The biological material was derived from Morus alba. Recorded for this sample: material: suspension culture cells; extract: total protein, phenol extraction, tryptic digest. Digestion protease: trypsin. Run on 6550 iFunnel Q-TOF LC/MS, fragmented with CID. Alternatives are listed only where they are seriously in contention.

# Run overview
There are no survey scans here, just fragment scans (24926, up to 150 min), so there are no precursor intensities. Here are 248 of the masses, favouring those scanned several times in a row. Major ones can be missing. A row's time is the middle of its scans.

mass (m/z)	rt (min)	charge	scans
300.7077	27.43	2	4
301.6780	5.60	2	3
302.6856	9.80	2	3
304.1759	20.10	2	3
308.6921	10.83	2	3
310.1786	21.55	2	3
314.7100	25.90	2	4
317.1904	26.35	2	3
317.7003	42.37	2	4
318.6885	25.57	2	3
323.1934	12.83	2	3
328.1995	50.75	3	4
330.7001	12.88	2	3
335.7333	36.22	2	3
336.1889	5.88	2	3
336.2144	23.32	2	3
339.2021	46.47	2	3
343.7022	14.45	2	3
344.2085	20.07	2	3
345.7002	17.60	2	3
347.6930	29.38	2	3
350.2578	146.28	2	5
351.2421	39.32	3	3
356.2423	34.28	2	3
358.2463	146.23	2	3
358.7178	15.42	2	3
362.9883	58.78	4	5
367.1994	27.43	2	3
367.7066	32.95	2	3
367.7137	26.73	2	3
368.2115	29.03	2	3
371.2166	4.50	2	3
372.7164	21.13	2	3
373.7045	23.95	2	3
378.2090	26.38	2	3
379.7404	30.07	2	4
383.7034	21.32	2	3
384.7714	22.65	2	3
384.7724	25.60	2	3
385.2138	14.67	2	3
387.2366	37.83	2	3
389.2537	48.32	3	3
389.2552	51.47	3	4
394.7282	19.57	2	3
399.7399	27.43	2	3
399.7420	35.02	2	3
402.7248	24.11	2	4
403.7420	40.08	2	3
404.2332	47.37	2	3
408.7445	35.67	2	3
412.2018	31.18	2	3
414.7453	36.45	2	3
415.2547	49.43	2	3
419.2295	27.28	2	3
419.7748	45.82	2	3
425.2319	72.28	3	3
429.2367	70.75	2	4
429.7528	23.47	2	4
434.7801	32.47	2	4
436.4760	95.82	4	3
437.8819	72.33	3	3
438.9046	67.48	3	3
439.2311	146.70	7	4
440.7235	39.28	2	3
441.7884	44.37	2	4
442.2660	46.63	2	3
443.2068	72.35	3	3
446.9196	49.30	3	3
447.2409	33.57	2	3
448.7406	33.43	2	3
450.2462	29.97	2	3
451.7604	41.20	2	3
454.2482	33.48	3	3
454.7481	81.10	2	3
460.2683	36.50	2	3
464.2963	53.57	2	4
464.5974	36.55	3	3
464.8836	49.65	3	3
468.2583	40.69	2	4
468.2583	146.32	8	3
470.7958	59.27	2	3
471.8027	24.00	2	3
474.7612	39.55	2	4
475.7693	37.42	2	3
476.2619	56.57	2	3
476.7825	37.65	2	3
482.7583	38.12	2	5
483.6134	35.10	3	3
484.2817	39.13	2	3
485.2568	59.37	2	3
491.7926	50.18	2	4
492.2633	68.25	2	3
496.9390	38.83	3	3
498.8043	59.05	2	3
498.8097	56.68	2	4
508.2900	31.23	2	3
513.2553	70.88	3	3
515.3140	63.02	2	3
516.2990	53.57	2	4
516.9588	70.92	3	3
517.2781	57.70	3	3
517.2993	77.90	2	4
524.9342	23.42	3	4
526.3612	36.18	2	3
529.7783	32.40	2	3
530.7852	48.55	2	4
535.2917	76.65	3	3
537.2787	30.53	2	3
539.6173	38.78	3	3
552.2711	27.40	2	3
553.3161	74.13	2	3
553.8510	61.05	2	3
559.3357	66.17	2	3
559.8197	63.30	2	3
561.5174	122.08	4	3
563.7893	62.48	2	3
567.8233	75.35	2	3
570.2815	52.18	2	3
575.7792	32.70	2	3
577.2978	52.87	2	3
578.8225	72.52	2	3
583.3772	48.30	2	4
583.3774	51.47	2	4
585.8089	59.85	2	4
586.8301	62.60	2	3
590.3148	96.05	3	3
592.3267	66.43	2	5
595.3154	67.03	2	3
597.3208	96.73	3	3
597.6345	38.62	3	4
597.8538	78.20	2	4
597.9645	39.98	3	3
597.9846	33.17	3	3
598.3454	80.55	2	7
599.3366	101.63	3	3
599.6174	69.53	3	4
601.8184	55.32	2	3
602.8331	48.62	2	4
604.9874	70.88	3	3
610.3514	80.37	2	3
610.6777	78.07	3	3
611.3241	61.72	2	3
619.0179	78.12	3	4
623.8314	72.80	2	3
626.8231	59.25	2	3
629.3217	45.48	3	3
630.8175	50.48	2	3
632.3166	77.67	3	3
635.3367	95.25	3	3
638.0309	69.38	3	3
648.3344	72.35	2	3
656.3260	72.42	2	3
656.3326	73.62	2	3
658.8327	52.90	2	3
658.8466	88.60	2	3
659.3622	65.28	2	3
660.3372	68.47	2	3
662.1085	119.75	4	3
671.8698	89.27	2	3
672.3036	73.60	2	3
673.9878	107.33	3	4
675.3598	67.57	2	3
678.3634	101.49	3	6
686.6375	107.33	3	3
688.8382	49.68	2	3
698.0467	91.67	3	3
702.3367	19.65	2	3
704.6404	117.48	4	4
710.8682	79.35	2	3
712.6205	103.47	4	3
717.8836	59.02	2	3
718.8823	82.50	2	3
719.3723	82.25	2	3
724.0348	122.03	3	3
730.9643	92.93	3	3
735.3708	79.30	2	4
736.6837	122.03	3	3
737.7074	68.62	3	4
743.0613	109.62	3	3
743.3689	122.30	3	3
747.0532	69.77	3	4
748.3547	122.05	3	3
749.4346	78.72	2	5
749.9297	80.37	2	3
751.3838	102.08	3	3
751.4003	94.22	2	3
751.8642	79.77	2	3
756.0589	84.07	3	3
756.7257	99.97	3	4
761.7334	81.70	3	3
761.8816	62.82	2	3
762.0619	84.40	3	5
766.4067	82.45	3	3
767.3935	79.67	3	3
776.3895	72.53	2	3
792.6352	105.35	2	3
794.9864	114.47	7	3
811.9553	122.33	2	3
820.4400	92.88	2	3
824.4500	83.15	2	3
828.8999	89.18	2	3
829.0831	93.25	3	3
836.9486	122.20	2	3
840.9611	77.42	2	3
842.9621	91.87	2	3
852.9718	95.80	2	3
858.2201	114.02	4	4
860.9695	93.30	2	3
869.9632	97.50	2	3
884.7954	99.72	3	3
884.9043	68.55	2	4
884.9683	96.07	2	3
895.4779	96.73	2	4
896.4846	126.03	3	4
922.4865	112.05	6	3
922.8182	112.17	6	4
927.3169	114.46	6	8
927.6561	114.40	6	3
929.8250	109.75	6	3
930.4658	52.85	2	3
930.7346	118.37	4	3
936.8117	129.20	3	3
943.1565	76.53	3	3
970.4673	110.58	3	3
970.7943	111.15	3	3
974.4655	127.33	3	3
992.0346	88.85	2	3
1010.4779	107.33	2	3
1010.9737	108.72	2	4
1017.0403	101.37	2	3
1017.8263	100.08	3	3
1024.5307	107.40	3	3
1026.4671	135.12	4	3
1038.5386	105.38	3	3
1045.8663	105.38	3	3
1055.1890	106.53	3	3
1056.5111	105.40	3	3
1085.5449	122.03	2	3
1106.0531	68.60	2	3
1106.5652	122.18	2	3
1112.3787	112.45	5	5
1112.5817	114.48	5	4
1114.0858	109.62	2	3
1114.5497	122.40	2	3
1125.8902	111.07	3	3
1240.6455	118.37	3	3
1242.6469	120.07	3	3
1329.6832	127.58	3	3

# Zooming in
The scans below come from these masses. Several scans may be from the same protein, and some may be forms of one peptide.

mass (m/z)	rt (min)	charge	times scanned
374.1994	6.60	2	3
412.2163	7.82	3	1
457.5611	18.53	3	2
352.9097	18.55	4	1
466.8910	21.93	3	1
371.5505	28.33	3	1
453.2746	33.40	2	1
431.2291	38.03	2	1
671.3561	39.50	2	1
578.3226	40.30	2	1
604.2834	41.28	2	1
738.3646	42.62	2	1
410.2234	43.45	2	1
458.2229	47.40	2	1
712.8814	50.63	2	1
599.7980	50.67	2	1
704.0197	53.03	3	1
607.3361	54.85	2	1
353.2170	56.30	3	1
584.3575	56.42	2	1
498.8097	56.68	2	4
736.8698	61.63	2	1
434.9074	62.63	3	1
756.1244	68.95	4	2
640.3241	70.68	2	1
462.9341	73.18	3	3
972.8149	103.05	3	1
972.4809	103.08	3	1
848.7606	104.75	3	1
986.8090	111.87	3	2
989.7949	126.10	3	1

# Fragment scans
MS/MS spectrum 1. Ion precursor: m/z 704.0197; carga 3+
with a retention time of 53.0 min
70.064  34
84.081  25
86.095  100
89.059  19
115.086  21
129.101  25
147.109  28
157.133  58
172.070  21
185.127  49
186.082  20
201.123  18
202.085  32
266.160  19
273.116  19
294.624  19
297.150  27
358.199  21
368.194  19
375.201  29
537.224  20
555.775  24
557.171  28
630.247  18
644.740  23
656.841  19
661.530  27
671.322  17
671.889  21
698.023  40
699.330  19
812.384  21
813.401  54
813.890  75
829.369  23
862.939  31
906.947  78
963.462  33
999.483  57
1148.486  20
Interpreted peaks:
  375.201 y3 +AER
  812.384 y7
  699.330 y12++
  813.401 y14++ +DL
  862.939 y15++ +V
  963.462 y17++ +NS
  185.127 b2 +LA
  368.194 b4-H2O
  157.133 a2
  698.023 prec-H2O+++
  273.116 int. ANS
  70.064 imm. P
  86.095 imm. L/I
Assignment: LANSVDLNSLRDPQPDAER (90%)
Source protein: quinol--cytochrome-c reductase (L484_007559, W9QM11, Morus notabilis)

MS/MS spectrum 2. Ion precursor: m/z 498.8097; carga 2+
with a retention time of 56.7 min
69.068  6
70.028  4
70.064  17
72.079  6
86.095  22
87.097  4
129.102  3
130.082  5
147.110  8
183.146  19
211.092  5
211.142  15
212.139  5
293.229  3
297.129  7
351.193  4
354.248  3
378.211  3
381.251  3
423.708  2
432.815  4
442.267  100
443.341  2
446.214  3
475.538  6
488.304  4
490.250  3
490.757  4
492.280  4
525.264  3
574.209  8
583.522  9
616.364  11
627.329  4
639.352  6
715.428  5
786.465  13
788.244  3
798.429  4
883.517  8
Interpreted peaks:
  147.110 y1 +K
  488.304 y4 +ELV
  616.364 y5 +Q
  715.428 y6 +V
  786.465 y7 +A
  883.517 y8 +P
  442.267 y8++
  211.142 b2 +IP
  381.251 b4 +AV
  129.102 y1-H2O
  492.280 b5-NH3
  183.146 a2
  525.264 int. PAVQE
  70.064 imm. P
  72.079 imm. V
  86.095 imm. L/I
  87.097 imm. L/I iso1
Assignment: IPAVQELVK (99%)
Source protein: Stromal 70 kDa heat shock-related protein (L484_002330, W9R0D5, Morus notabilis)

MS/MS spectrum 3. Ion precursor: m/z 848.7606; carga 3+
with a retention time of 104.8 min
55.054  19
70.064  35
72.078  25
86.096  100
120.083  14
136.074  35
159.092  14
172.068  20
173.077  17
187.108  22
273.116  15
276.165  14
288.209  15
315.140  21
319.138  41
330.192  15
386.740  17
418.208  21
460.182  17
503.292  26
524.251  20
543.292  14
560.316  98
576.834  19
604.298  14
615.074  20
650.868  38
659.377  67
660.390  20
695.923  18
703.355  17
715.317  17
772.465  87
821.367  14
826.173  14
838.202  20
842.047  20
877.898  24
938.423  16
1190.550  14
Interpreted peaks:
  503.292 y4
  560.316 y5 +G
  659.377 y6 +V
  330.192 y6++
  772.465 y7 +L
  386.740 y7++
  172.068 b2 +GN
  319.138 b3 +F
  418.208 b4 +V
  604.298 b5 +W
  543.292 y5-NH3
  715.317 b6-NH3
  273.116 int. GQS
  70.064 imm. P
  72.078 imm. V
  86.096 imm. L/I
  120.083 imm. F
  136.074 imm. Y
  159.092 imm. W
Assignment: GNFVWQSFDYPTDTILVGQSLR via the M+1 peak (90%)
Source protein: Epidermis-specific secreted glycoprotein EP1 (L484_018656, W9SNF9, Morus notabilis)

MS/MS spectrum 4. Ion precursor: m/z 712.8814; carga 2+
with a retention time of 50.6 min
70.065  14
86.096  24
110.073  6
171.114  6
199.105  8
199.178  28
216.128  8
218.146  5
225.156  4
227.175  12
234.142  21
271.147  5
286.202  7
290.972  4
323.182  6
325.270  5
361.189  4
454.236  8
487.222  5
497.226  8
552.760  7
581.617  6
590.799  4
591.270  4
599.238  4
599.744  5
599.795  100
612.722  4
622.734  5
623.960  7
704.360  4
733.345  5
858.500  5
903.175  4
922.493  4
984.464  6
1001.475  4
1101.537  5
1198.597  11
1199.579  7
Interpreted peaks:
  234.142 y2 +SK
  1101.537 y10
  1198.597 y11 +P
  599.795 y11++
  227.175 b2 +LL
  590.799 y11-H2O++
  922.493 b9-NH3
  199.178 a2
  704.360 prec-NH3++
  70.065 imm. P
  86.096 imm. L/I
  110.073 imm. H
Assignment: LLPTGNMVLHDSK (90%)
Source protein: Epidermis-specific secreted glycoprotein EP1 (L484_018656, W9SNF9, Morus notabilis)

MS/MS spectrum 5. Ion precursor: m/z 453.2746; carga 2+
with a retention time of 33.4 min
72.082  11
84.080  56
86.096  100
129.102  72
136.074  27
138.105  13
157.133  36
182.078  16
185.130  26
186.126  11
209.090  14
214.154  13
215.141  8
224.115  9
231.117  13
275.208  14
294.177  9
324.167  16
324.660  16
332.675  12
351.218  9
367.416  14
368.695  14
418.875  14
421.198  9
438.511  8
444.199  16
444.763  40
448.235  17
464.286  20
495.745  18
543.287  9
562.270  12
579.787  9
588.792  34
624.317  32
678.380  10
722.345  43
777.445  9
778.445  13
Interpreted peaks:
  294.177 y2 +FK
  464.286 y4 +VA
  678.380 y6 +VD
  777.445 y7 +V
  129.102 y1-H2O
  444.763 prec-NH3++
  72.082 imm. V
  84.080 imm. K-NH3
Assignment: KVVDVAFK (90%)
Source protein: ATP synthase subunit d, mitochondrial (L484_014126, W9SNX9, Morus notabilis)

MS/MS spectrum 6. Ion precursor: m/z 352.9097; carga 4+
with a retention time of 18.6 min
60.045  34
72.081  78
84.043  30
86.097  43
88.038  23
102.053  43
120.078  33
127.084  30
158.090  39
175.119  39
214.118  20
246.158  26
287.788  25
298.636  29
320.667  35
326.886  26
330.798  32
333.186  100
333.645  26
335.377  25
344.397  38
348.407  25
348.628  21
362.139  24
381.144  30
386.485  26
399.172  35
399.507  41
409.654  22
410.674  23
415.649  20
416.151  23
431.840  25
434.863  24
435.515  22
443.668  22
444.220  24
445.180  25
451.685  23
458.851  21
Interpreted peaks:
  175.119 y1 +R
  246.158 y2 +A
  333.186 y3 +S
  399.172 y11+++
  214.118 b2 +NV
  381.144 b7++
  158.090 y1-NH3
  444.220 y4-H2O
  416.151 b8-NH3++
  348.407 prec-H2O++++
  60.045 imm. S
  72.081 imm. V
  84.043 imm. E-H2O
  86.097 imm. L/I
  399.507 y11+++ iso1
Assignment: NVIHGSDSVESAR, carrying a calcium ion in place of two protons (+37.947 Da) at an undetermined site (40%)
Source protein: Nucleoside diphosphate kinase (L484_001634, W9SL33, Morus notabilis), if the peptide is right

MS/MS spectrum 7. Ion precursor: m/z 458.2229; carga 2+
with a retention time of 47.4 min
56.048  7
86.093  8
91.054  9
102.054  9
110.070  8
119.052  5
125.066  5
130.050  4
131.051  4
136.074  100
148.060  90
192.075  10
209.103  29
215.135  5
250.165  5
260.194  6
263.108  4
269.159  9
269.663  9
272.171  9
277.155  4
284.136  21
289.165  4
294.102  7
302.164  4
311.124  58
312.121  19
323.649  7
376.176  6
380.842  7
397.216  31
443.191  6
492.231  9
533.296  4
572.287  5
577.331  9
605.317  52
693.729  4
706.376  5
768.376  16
Interpreted peaks:
  148.060 y1 +E
  311.124 y2 +Y
  209.103 b2 +AH
  492.231 b4 +PW
  605.317 b5 +I
  768.376 b6 +Y
  130.050 y1-H2O
  277.155 int. IY
  284.136 int. PW
  86.093 imm. L/I
  102.054 imm. E
  110.070 imm. H
  136.074 imm. Y
Assignment: AHPWIYE (90%)
Source protein: Nucleoside diphosphate kinase (L484_001634, W9SL33, Morus notabilis)

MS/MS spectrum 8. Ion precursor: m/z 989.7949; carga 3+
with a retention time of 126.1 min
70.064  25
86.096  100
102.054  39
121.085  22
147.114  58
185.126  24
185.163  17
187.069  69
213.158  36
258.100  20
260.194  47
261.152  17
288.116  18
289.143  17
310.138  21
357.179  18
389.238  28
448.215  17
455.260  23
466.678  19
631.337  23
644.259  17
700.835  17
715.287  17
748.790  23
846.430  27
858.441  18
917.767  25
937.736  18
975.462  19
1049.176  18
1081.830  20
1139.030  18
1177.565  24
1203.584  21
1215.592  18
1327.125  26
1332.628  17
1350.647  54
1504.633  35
Interpreted peaks:
  147.114 y1 +K
  260.194 y2 +L
  389.238 y3 +E
  631.337 y5 +NQ
  846.430 y7 +NT
  975.462 y8 +E
  1203.584 y10 +DL
  1350.647 y11 +F
  187.069 b2 +DA
  1504.633 b14
  1332.628 y11-H2O
  858.441 y15-H2O++
  288.116 a3
  185.126 int. AI
  70.064 imm. P
  86.096 imm. L/I
  102.054 imm. E
Assignment: DAEPTEFEESVAQAIFDLENTNQELK (90%)
Source protein: 40S ribosomal protein S7 (L484_019950, W9R7J6, Morus notabilis)

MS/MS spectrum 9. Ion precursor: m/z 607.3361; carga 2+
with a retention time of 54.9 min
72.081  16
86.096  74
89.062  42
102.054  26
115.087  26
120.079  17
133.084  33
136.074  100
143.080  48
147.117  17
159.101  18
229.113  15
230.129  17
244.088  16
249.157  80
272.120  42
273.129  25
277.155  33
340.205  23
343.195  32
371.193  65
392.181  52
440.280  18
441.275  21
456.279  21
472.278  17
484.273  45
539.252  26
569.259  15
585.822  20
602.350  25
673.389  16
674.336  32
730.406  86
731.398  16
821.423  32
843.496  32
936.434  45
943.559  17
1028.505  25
Interpreted peaks:
  602.350 y6
  673.389 y7 +A
  730.406 y8 +G
  843.496 y9 +I
  143.080 b2 +AA
  272.120 b3 +E
  371.193 b4 +V
  484.273 b5 +I
  115.087 a2
  343.195 a4
  456.279 a5
  72.081 imm. V
  86.096 imm. L/I
  102.054 imm. E
Assignment: AAEVIGADGGLLK (90%)
Source protein: Thioredoxin O1 (L484_009848, W9R4T1, Morus notabilis)

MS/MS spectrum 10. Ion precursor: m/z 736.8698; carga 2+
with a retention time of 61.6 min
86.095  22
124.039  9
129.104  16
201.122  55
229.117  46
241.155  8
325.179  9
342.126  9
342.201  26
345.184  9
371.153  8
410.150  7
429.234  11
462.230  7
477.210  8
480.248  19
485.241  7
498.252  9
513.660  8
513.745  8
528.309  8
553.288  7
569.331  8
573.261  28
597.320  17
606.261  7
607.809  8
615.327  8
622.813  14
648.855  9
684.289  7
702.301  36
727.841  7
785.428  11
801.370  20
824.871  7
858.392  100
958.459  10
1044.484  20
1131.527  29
Interpreted peaks:
  573.261 y5
  702.301 y6 +E
  801.370 y7 +V
  858.392 y8 +G
  1044.484 y10 +SV
  1131.527 y11 +S
  622.813 y12++ +L
  229.117 b2 +DI
  342.201 b3 +L
  429.234 b4 +S
  615.327 b6 +SV
  684.289 y6-H2O
  513.745 y10-H2O++
  498.252 b5-H2O
  597.320 b6-H2O
  201.122 a2
  342.126 int. EPD
  86.095 imm. L/I
Assignment: DILSSVGVEPDEGR (99%)
Source protein: 60S acidic ribosomal protein P2B (L484_009000, W9QTA2, Morus notabilis)

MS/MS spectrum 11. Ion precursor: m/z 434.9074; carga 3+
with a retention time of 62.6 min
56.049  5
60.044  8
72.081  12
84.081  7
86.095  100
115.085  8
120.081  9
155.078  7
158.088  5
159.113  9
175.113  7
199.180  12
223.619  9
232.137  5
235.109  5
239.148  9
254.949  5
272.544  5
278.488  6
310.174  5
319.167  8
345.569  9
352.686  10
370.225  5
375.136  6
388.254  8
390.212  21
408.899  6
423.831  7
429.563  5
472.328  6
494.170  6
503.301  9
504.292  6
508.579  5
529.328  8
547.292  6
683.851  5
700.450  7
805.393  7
Interpreted peaks:
  232.137 y2 +GR
  319.167 y3 +S
  390.212 y4 +A
  503.301 y5 +I
  60.044 imm. S
  86.095 imm. L/I
Assignment: GK[Carbamyl]DITELIASGR (35%)
Source protein: 60S acidic ribosomal protein P2B (L484_009000, W9QTA2, Morus notabilis), if the peptide is right

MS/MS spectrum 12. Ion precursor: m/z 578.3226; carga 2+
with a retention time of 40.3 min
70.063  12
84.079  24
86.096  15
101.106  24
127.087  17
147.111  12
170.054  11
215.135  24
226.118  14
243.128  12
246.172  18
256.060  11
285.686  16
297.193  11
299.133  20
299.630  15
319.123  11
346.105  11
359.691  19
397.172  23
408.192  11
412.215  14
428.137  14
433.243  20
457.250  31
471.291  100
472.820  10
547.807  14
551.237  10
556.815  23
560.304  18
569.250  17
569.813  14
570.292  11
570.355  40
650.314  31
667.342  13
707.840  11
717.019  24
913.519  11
Interpreted peaks:
  147.111 y1 +K
  471.291 y5
  570.355 y6 +V
  285.686 y6++
  913.519 y9 +GDK[Carbamyl]
  457.250 y9++
  243.128 b2 +EL
  397.172 b4-H2O
  569.250 b5-NH3
  667.342 b6-H2O
  215.135 a2
  569.813 prec-NH3++
  226.118 int. PGA
  70.063 imm. P
  84.079 imm. K-NH3
  86.096 imm. L/I
  101.106 imm. K
Assignment: ELGDK[Carbamyl]VPGAVK (40%)
Source protein: Stromal 70 kDa heat shock-related protein (L484_002330, W9R0D5, Morus notabilis), if the peptide is right

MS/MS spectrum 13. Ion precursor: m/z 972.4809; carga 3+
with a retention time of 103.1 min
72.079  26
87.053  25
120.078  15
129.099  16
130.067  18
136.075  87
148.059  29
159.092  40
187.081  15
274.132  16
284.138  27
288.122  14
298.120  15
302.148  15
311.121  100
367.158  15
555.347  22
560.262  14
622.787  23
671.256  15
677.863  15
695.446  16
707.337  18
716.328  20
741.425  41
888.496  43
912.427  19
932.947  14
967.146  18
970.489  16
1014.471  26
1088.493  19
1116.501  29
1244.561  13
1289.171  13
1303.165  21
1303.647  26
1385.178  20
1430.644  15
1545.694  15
Interpreted peaks:
  148.059 y1 +E
  311.121 y2 +Y
  707.337 y5 +PWI
  1116.501 y9
  1244.561 y10 +Q
  622.787 y10++
  1430.644 y11 +W
  1014.471 y17++
  555.347 b5
  741.425 b6 +W
  888.496 b7 +F
  1303.165 b22++
  677.863 b12-NH3++
  284.138 int. PW
  72.079 imm. V
  120.078 imm. F
  136.075 imm. Y
  159.092 imm. W
Assignment: KEIALWFPEGTVNWQSNAHPWIYE (90%)
Source protein: Nucleoside diphosphate kinase (L484_001634, W9SL33, Morus notabilis)

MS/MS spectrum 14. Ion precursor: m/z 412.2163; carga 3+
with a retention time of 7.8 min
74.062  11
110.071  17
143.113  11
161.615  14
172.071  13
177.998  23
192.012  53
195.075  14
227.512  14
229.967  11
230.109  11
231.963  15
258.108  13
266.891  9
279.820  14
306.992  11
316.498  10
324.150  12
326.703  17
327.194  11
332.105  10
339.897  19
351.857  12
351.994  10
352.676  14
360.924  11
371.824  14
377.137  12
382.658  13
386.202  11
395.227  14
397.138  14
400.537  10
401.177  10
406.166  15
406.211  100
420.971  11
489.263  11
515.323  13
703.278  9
Interpreted peaks:
  515.323 y4
  326.703 y5++ +H
  395.227 y6++ +H
  489.263 y8++ +ST
  258.108 b2 +QE
  703.278 b6-NH3
  230.109 a2
  406.211 prec-H2O+++
  110.071 imm. H
Assignment: QESTHHIQVR (90%)
Source protein: Pyruvate kinase (L484_023313, W9RWF7, Morus notabilis)

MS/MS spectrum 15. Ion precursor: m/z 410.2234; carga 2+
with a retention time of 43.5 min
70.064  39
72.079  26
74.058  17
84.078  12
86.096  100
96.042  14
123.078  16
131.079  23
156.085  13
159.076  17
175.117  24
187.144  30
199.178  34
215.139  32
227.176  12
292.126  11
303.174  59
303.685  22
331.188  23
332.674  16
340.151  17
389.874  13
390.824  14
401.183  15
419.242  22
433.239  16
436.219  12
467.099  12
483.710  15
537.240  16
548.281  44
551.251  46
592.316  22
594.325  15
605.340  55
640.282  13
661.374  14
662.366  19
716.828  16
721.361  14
Interpreted peaks:
  175.117 y1 +R
  419.242 y3 +ML
  548.281 y4 +E
  661.374 y5 +L
  331.188 y5++
  159.076 b2 +AS
  131.079 a2
  86.096 imm. L/I
Assignment: ASLEMLR (95%)
Source protein: Carboxypeptidase (L484_020625, W9SXH8, Morus notabilis)

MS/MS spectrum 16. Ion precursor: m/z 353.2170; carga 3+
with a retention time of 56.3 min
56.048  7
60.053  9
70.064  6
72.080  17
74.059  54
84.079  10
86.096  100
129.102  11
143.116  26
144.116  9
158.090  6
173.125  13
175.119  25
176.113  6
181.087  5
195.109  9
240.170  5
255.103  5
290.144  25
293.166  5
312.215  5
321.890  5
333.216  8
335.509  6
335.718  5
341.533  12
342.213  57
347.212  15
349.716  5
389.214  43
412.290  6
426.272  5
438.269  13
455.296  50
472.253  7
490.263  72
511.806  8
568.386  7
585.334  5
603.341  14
Interpreted peaks:
  175.119 y1 +R
  290.144 y2 +D
  389.214 y3 +V
  195.109 y3++
  490.263 y4 +T
  603.341 y5 +I
  342.213 b3 +GLK[Carbamyl]
  455.296 b4 +I
  568.386 b5 +I
  158.090 y1-NH3
  472.253 y4-H2O
  585.334 y5-H2O
  293.166 y5-H2O++
  349.716 y6-H2O++
  438.269 b4-NH3
  143.116 a2
  347.212 prec-H2O+++
  72.080 imm. V
  74.059 imm. T
  86.096 imm. L/I
Assignment: GLK[Carbamyl]IITVDR (50%); else [Carbamyl]-GLKIITVDR (40%)
Source protein: Nucleoside diphosphate kinase (L484_001634, W9SL33, Morus notabilis)

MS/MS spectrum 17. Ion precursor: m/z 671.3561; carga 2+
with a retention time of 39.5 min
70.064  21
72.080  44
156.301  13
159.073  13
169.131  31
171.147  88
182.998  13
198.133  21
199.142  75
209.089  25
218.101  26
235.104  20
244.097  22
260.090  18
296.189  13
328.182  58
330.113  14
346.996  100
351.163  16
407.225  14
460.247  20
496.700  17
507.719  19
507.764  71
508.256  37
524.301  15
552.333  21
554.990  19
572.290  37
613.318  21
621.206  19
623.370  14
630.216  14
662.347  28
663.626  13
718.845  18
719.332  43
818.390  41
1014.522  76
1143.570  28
Interpreted peaks:
  460.247 y4
  719.332 y7 +GSD
  818.390 y8 +V
  1014.522 y10 +PV
  507.764 y10++
  1143.570 y11 +E
  572.290 y11++
  199.142 b2 +VV
  328.182 b3 +E
  524.301 b5 +PV
  623.370 b6 +V
  351.163 y7-H2O++
  613.318 y12-NH3++
  407.225 b4-H2O
  171.147 a2
  662.347 prec-H2O++
  70.064 imm. P
  72.080 imm. V
Assignment: VVEPVVGSDGVER (90%)
Source protein: Dihydrolipoamide acetyltransferase component of pyruvate dehydrogenase complex (L484_016821, W9SF29, Morus notabilis)

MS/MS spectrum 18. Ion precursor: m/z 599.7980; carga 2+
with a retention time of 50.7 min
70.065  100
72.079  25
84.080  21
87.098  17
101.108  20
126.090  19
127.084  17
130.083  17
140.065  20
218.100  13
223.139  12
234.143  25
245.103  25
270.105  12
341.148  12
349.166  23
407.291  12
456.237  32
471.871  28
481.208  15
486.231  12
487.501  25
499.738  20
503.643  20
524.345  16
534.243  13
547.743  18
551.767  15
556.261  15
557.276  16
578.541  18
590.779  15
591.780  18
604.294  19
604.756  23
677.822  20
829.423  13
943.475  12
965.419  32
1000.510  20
Interpreted peaks:
  234.143 y2 +SK
  349.166 y3 +D
  486.231 y4 +H
  829.423 y7 +MVL
  943.475 y8 +N
  70.065 imm. P
  72.079 imm. V
  84.080 imm. K-NH3
  101.108 imm. K
Assignment: PTGNMVLHDSK (80%)
Source protein: Epidermis-specific secreted glycoprotein EP1 (L484_018656, W9SNF9, Morus notabilis), if the peptide is right

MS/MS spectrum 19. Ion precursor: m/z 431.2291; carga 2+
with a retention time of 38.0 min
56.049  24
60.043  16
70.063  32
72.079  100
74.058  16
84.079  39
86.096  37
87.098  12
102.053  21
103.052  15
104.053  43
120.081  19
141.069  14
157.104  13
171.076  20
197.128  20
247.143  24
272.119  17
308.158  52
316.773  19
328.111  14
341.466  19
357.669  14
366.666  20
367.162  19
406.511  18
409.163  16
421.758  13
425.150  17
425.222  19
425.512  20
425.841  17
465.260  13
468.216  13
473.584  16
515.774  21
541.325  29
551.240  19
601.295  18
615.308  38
Interpreted peaks:
  615.308 y5
  308.158 y5++
  247.143 b2 +FV
  328.111 int. PDD
  70.063 imm. P
  72.079 imm. V
  86.096 imm. L/I
  120.081 imm. F
Assignment: FVPDDLR (40%)
Source protein: peptidylprolyl isomerase (L484_012736, W9R7X2, Morus notabilis), if the peptide is right

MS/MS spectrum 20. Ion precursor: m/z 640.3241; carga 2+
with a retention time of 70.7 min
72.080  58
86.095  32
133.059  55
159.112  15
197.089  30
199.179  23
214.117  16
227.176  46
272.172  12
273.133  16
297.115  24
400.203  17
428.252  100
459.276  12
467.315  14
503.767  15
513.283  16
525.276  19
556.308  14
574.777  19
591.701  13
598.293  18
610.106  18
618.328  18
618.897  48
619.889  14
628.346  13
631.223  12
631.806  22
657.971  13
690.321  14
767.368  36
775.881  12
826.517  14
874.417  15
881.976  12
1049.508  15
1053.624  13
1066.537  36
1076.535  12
Interpreted peaks: no assignments
Assignment: not identified

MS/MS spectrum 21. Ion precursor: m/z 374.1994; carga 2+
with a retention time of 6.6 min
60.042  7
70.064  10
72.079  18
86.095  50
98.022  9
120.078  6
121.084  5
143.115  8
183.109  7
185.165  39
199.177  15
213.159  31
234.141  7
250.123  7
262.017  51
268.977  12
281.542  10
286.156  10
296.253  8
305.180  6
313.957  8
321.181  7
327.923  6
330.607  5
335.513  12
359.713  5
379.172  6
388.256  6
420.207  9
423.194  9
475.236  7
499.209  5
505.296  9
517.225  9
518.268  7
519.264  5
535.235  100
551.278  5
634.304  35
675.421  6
Interpreted peaks:
  234.141 y2 +SK
  305.180 y3 +A
  420.207 y4 +D
  535.235 y5 +D
  634.304 y6 +V
  213.159 b2 +LV
  517.225 y5-H2O
  185.165 a2
  72.079 imm. V
  86.095 imm. L/I
Assignment: LVDDASK (98%)
Source protein: Stromal 70 kDa heat shock-related protein (L484_002330, W9R0D5, Morus notabilis)

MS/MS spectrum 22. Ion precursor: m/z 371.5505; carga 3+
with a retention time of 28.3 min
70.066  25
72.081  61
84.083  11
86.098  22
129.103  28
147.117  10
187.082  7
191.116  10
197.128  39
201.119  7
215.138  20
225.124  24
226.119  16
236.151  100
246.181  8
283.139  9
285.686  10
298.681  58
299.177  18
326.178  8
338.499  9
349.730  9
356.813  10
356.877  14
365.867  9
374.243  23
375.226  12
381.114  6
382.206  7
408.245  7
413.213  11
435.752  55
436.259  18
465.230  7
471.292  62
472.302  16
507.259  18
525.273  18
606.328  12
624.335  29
Interpreted peaks:
  246.181 y2 +VK
  374.243 y4 +GA
  471.292 y5 +P
  236.151 y5++
  285.686 y6++ +V
  349.730 y7++ +K
  435.752 y9++ +GD
  129.103 y1-H2O
  225.124 b2-H2O
  525.273 b5-H2O
  624.335 b6-H2O
  215.138 a2
  365.867 prec-NH3+++
  197.128 int. VP
  226.119 int. PGA
  70.066 imm. P
  72.081 imm. V
  86.098 imm. L/I
Assignment: ELGDKVPGAVK (99%)
Source protein: Stromal 70 kDa heat shock-related protein (L484_002330, W9R0D5, Morus notabilis)

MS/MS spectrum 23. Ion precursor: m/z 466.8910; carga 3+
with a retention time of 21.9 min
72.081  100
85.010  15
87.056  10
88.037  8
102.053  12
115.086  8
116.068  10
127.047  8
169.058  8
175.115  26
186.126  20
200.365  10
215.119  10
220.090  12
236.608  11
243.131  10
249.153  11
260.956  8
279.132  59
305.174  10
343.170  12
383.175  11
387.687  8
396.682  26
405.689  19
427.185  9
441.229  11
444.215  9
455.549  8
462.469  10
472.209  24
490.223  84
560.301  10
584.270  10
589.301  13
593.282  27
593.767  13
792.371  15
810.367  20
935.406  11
Interpreted peaks:
  490.223 y4
  589.301 y5 +V
  935.406 y9
  593.282 y11++ +IH
  810.367 b8
  405.689 b8++
  343.170 y3-H2O
  472.209 y4-H2O
  236.608 y4-H2O++
  584.270 y11-H2O++
  792.371 b8-H2O
  396.682 b8-H2O++
  87.056 a1
  186.126 a2
  72.081 imm. V
Assignment: NVIHGSDSVES[Formyl]AR (40%)
Source protein: Nucleoside diphosphate kinase (L484_001634, W9SL33, Morus notabilis), if the peptide is right

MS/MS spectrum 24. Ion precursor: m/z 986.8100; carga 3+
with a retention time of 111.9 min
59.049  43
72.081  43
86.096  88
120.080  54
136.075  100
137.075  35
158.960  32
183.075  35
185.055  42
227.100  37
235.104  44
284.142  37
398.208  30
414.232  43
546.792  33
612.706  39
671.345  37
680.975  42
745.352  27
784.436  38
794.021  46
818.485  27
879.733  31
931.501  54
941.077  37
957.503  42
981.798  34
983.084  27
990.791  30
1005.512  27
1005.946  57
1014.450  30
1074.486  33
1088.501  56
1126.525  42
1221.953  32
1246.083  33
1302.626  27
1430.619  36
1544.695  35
Interpreted peaks:
  1544.695 y12
  1014.450 y17++
  414.232 b3 +K[Carbamyl]EI
  784.436 b6 +ALW
  931.501 b7 +F
  1005.946 y17-NH3++
  72.081 imm. V
  86.096 imm. L/I
  120.080 imm. F
  136.075 imm. Y
Assignment: K[Carbamyl]EIALWFPEGTVNWQSNAHPWIYE (35%)
Source protein: Nucleoside diphosphate kinase (L484_001634, W9SL33, Morus notabilis), if the peptide is right

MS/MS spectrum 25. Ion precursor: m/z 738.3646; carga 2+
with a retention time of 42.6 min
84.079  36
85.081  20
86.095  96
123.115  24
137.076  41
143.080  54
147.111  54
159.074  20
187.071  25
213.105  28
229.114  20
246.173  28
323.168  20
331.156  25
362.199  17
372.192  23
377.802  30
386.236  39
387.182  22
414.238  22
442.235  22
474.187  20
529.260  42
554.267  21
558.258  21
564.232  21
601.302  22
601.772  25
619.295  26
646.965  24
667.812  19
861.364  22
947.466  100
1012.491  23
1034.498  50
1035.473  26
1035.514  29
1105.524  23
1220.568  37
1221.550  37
Interpreted peaks:
  147.111 y1 +K
  947.466 y9
  1034.498 y10 +S
  1105.524 y11 +A
  1220.568 y12 +D
  143.080 b2 +AA
  442.235 b5 +IDA
  529.260 b6 +S
  601.772 y12-H2O++
  159.074 int. AS
  187.071 int. DA
  86.095 imm. L/I
Assignment: AAIDASGSVDEVDVK (90%)
Source protein: Oxysterol-binding protein-related protein (ORP, A0A075M309, Morus alba)

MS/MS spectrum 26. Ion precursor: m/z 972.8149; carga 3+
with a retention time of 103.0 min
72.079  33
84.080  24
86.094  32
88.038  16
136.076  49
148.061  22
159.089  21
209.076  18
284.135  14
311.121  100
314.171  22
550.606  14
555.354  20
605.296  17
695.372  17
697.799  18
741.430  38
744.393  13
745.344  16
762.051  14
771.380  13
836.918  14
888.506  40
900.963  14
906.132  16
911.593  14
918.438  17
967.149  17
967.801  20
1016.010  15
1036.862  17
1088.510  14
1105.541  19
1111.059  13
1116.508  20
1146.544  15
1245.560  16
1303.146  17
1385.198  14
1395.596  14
Relative to scan 13, this peptide measures about 1.00 Da heavier. Shared peaks include that scan's b5, b6, b7, y1, y2 and y9. Shifted by that mass: that scan's y10 to 1245.560.
Interpreted peaks:
  148.061 y1 +E
  311.121 y2 +Y
  1116.508 y9
  1245.560 y10 +Q[Deamidated]
  1088.510 y18++
  555.354 b5
  741.430 b6 +W
  888.506 b7 +F
  900.963 b15++
  1105.541 b19++
  1385.198 b23++
  967.149 prec-NH3+++
  314.171 int. EIA
  72.079 imm. V
  84.080 imm. K-NH3
  86.094 imm. L/I
  136.076 imm. Y
Assignment: KEIALWFPEGTVNWQ[Deamidated]SNAHPWIYE (50%); else KEIALWFPEGTVNWQSNAHPWIYE via the M+1 peak (30%)
Source protein: Nucleoside diphosphate kinase (L484_001634, W9SL33, Morus notabilis), if the peptide is right

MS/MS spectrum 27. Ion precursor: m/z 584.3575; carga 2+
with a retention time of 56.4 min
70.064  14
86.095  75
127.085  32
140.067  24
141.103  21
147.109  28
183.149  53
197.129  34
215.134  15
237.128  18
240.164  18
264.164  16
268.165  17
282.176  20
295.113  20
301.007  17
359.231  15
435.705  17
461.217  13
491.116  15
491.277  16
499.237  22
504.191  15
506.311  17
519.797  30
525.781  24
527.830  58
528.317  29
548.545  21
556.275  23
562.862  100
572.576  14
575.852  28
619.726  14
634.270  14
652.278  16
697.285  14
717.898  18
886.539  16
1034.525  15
Interpreted peaks: no assignments
Assignment: no peptide assigned

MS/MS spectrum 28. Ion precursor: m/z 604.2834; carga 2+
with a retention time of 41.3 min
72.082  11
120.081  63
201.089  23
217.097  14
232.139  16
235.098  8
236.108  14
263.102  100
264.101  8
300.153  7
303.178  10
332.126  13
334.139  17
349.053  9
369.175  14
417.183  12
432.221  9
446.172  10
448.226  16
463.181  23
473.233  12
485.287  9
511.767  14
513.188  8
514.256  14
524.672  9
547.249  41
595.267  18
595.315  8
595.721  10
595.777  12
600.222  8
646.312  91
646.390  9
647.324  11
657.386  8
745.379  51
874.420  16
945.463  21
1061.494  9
Interpreted peaks:
  232.139 y2 +GR
  303.178 y3 +A
  432.221 y4 +E
  547.249 y5 +D
  646.312 y6 +V
  745.379 y7 +V
  874.420 y8 +E
  945.463 y9 +A
  473.233 y9++
  263.102 b2 +FD
  334.139 b3 +A
  463.181 b4 +E
  595.267 prec-H2O++
  595.777 prec-NH3++
  300.153 int. AEV
  72.082 imm. V
  120.081 imm. F
Assignment: FDAEVVDEAGR (99%)
Source protein: Stress up-regulated Nod 19 protein (L484_011611, W9RZ49, Morus notabilis)

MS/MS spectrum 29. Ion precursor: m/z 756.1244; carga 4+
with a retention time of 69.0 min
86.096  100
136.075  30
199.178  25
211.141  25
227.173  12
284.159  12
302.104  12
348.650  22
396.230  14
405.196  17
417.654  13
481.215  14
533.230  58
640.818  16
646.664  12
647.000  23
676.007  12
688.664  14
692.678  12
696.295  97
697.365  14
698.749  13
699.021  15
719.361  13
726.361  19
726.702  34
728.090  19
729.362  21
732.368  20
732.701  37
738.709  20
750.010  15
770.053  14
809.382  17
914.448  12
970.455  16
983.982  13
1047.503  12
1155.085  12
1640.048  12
Interpreted peaks:
  533.230 y5
  696.295 y6 +Y
  348.650 y6++
  809.382 y7 +L
  405.196 y7++
  211.141 b2 +IP
  646.664 b19+++
  983.982 y19-H2O++
  1047.503 b21-H2O++
  1155.085 b23-NH3++
  86.096 imm. L/I
  136.075 imm. Y
  647.000 b19+++ iso1
Assignment: IPSSGYIVYGVAHQHTGGLSSTLYGEDGR (60%)
Source protein: Stress up-regulated Nod 19 protein (L484_011611, W9RZ49, Morus notabilis), if the peptide is right

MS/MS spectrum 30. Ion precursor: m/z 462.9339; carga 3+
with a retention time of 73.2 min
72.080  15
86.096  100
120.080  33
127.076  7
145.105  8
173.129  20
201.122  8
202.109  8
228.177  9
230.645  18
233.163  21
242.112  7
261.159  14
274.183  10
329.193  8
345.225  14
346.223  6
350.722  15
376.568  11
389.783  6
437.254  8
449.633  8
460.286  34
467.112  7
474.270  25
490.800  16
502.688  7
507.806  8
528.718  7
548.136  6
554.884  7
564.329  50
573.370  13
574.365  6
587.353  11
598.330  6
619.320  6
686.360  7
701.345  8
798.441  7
Interpreted peaks: no assignments
Assignment: unassigned

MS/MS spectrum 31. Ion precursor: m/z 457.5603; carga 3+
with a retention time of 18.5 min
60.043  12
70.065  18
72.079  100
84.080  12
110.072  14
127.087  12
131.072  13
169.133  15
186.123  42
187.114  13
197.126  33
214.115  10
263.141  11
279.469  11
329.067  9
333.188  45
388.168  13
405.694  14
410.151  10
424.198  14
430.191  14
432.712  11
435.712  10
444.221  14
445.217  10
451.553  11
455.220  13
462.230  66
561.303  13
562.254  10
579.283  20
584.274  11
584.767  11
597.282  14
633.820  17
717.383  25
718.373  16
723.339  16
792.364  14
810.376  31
Interpreted peaks:
  333.188 y3 +SAR
  462.230 y4 +E
  561.303 y5 +V
  579.283 y11++
  214.115 b2 +NV
  723.339 b7
  810.376 b8 +S
  405.694 b8++
  455.220 b9++ +V
  444.221 y4-H2O
  792.364 b8-H2O
  186.123 a2
  451.553 prec-H2O+++
  72.079 imm. V
  110.072 imm. H
Assignment: NVIHGSDSVESAR (90%)
Source protein: Nucleoside diphosphate kinase (L484_001634, W9SL33, Morus notabilis)

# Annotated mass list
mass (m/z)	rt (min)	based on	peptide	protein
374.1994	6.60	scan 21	LVDDASK	Stromal 70 kDa heat shock-related protein (W9R0D5)
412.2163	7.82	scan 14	QESTHHIQVR	Pyruvate kinase (W9RWF7)
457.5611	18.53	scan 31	NVIHGSDSVESAR	Nucleoside diphosphate kinase (W9SL33)
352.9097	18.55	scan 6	NVIHGSDSVESAR with a calcium ion in place of two protons (+37.947 Da) (unlocalised) (only a guess)	Nucleoside diphosphate kinase (W9SL33), if the peptide is right
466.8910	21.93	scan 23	NVIHGSDSVES[Formyl]AR (only a guess)	Nucleoside diphosphate kinase (W9SL33), if the peptide is right
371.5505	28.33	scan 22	ELGDKVPGAVK	Stromal 70 kDa heat shock-related protein (W9R0D5)
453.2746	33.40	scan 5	KVVDVAFK	ATP synthase subunit d, mitochondrial (W9SNX9)
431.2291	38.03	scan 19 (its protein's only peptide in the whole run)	FVPDDLR (only a guess)	peptidylprolyl isomerase (W9R7X2), if the peptide is right (rests on one peptide)
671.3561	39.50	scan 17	VVEPVVGSDGVER	Dihydrolipoamide acetyltransferase component of pyruvate dehydrogenase complex (W9SF29)
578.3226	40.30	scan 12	ELGDK[Carbamyl]VPGAVK (only a guess)	Stromal 70 kDa heat shock-related protein (W9R0D5), if the peptide is right
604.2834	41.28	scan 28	FDAEVVDEAGR	Stress up-regulated Nod 19 protein (W9RZ49)
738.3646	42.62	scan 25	AAIDASGSVDEVDVK	ORP
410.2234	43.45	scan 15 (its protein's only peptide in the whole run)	ASLEMLR	Carboxypeptidase (W9SXH8) (rests on one peptide)
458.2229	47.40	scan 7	AHPWIYE	Nucleoside diphosphate kinase (W9SL33)
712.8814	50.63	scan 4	LLPTGNMVLHDSK	Epidermis-specific secreted glycoprotein EP1 (W9SNF9)
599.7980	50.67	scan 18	PTGNMVLHDSK (uncertain)	Epidermis-specific secreted glycoprotein EP1 (W9SNF9), if the peptide is right
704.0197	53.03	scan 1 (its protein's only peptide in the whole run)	LANSVDLNSLRDPQPDAER	quinol--cytochrome-c reductase (W9QM11) (rests on one peptide)
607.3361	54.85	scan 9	AAEVIGADGGLLK	Thioredoxin O1 (W9R4T1)
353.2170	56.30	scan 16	GLK[Carbamyl]IITVDR (site uncertain)	Nucleoside diphosphate kinase (W9SL33)
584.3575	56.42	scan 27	not assigned	-
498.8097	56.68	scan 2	IPAVQELVK	Stromal 70 kDa heat shock-related protein (W9R0D5)
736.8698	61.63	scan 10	DILSSVGVEPDEGR	60S acidic ribosomal protein P2B (W9QTA2)
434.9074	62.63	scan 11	GK[Carbamyl]DITELIASGR (only a guess)	60S acidic ribosomal protein P2B (W9QTA2), if the peptide is right
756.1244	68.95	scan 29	IPSSGYIVYGVAHQHTGGLSSTLYGEDGR (uncertain)	Stress up-regulated Nod 19 protein (W9RZ49), if the peptide is right
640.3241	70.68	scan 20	not assigned	-
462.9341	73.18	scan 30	not assigned	-
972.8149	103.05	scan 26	KEIALWFPEGTVNWQ[Deamidated]SNAHPWIYE (uncertain)	Nucleoside diphosphate kinase (W9SL33), if the peptide is right
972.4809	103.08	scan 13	KEIALWFPEGTVNWQSNAHPWIYE	Nucleoside diphosphate kinase (W9SL33)
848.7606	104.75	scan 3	GNFVWQSFDYPTDTILVGQSLR via the M+1 peak	Epidermis-specific secreted glycoprotein EP1 (W9SNF9)
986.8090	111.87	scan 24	K[Carbamyl]EIALWFPEGTVNWQSNAHPWIYE (only a guess)	Nucleoside diphosphate kinase (W9SL33), if the peptide is right
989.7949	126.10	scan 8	DAEPTEFEESVAQAIFDLENTNQELK	40S ribosomal protein S7 (W9R7J6)

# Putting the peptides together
- Scans 2, 21 and 22: 3 peptides of Stromal 70 kDa heat shock-related protein (L484_002330, W9R0D5, Morus notabilis). These scans cover residues 188-194, 406-414 and 612-622 of its 707 residues. Scan 12 may belong here too.
- Scans 3 and 4: 2 peptides of Epidermis-specific secreted glycoprotein EP1 (L484_018656, W9SNF9, Morus notabilis). These scans cover residues 144-178 of its 429 residues. Scan 18 may belong here too.
- Scans 7, 13, 16 and 31: 4 peptides of Nucleoside diphosphate kinase (L484_001634, W9SL33, Morus notabilis). These scans cover residues 34-42 and 112-148 of its 148 residues. Scans 6, 23, 24 and 26 may belong here too.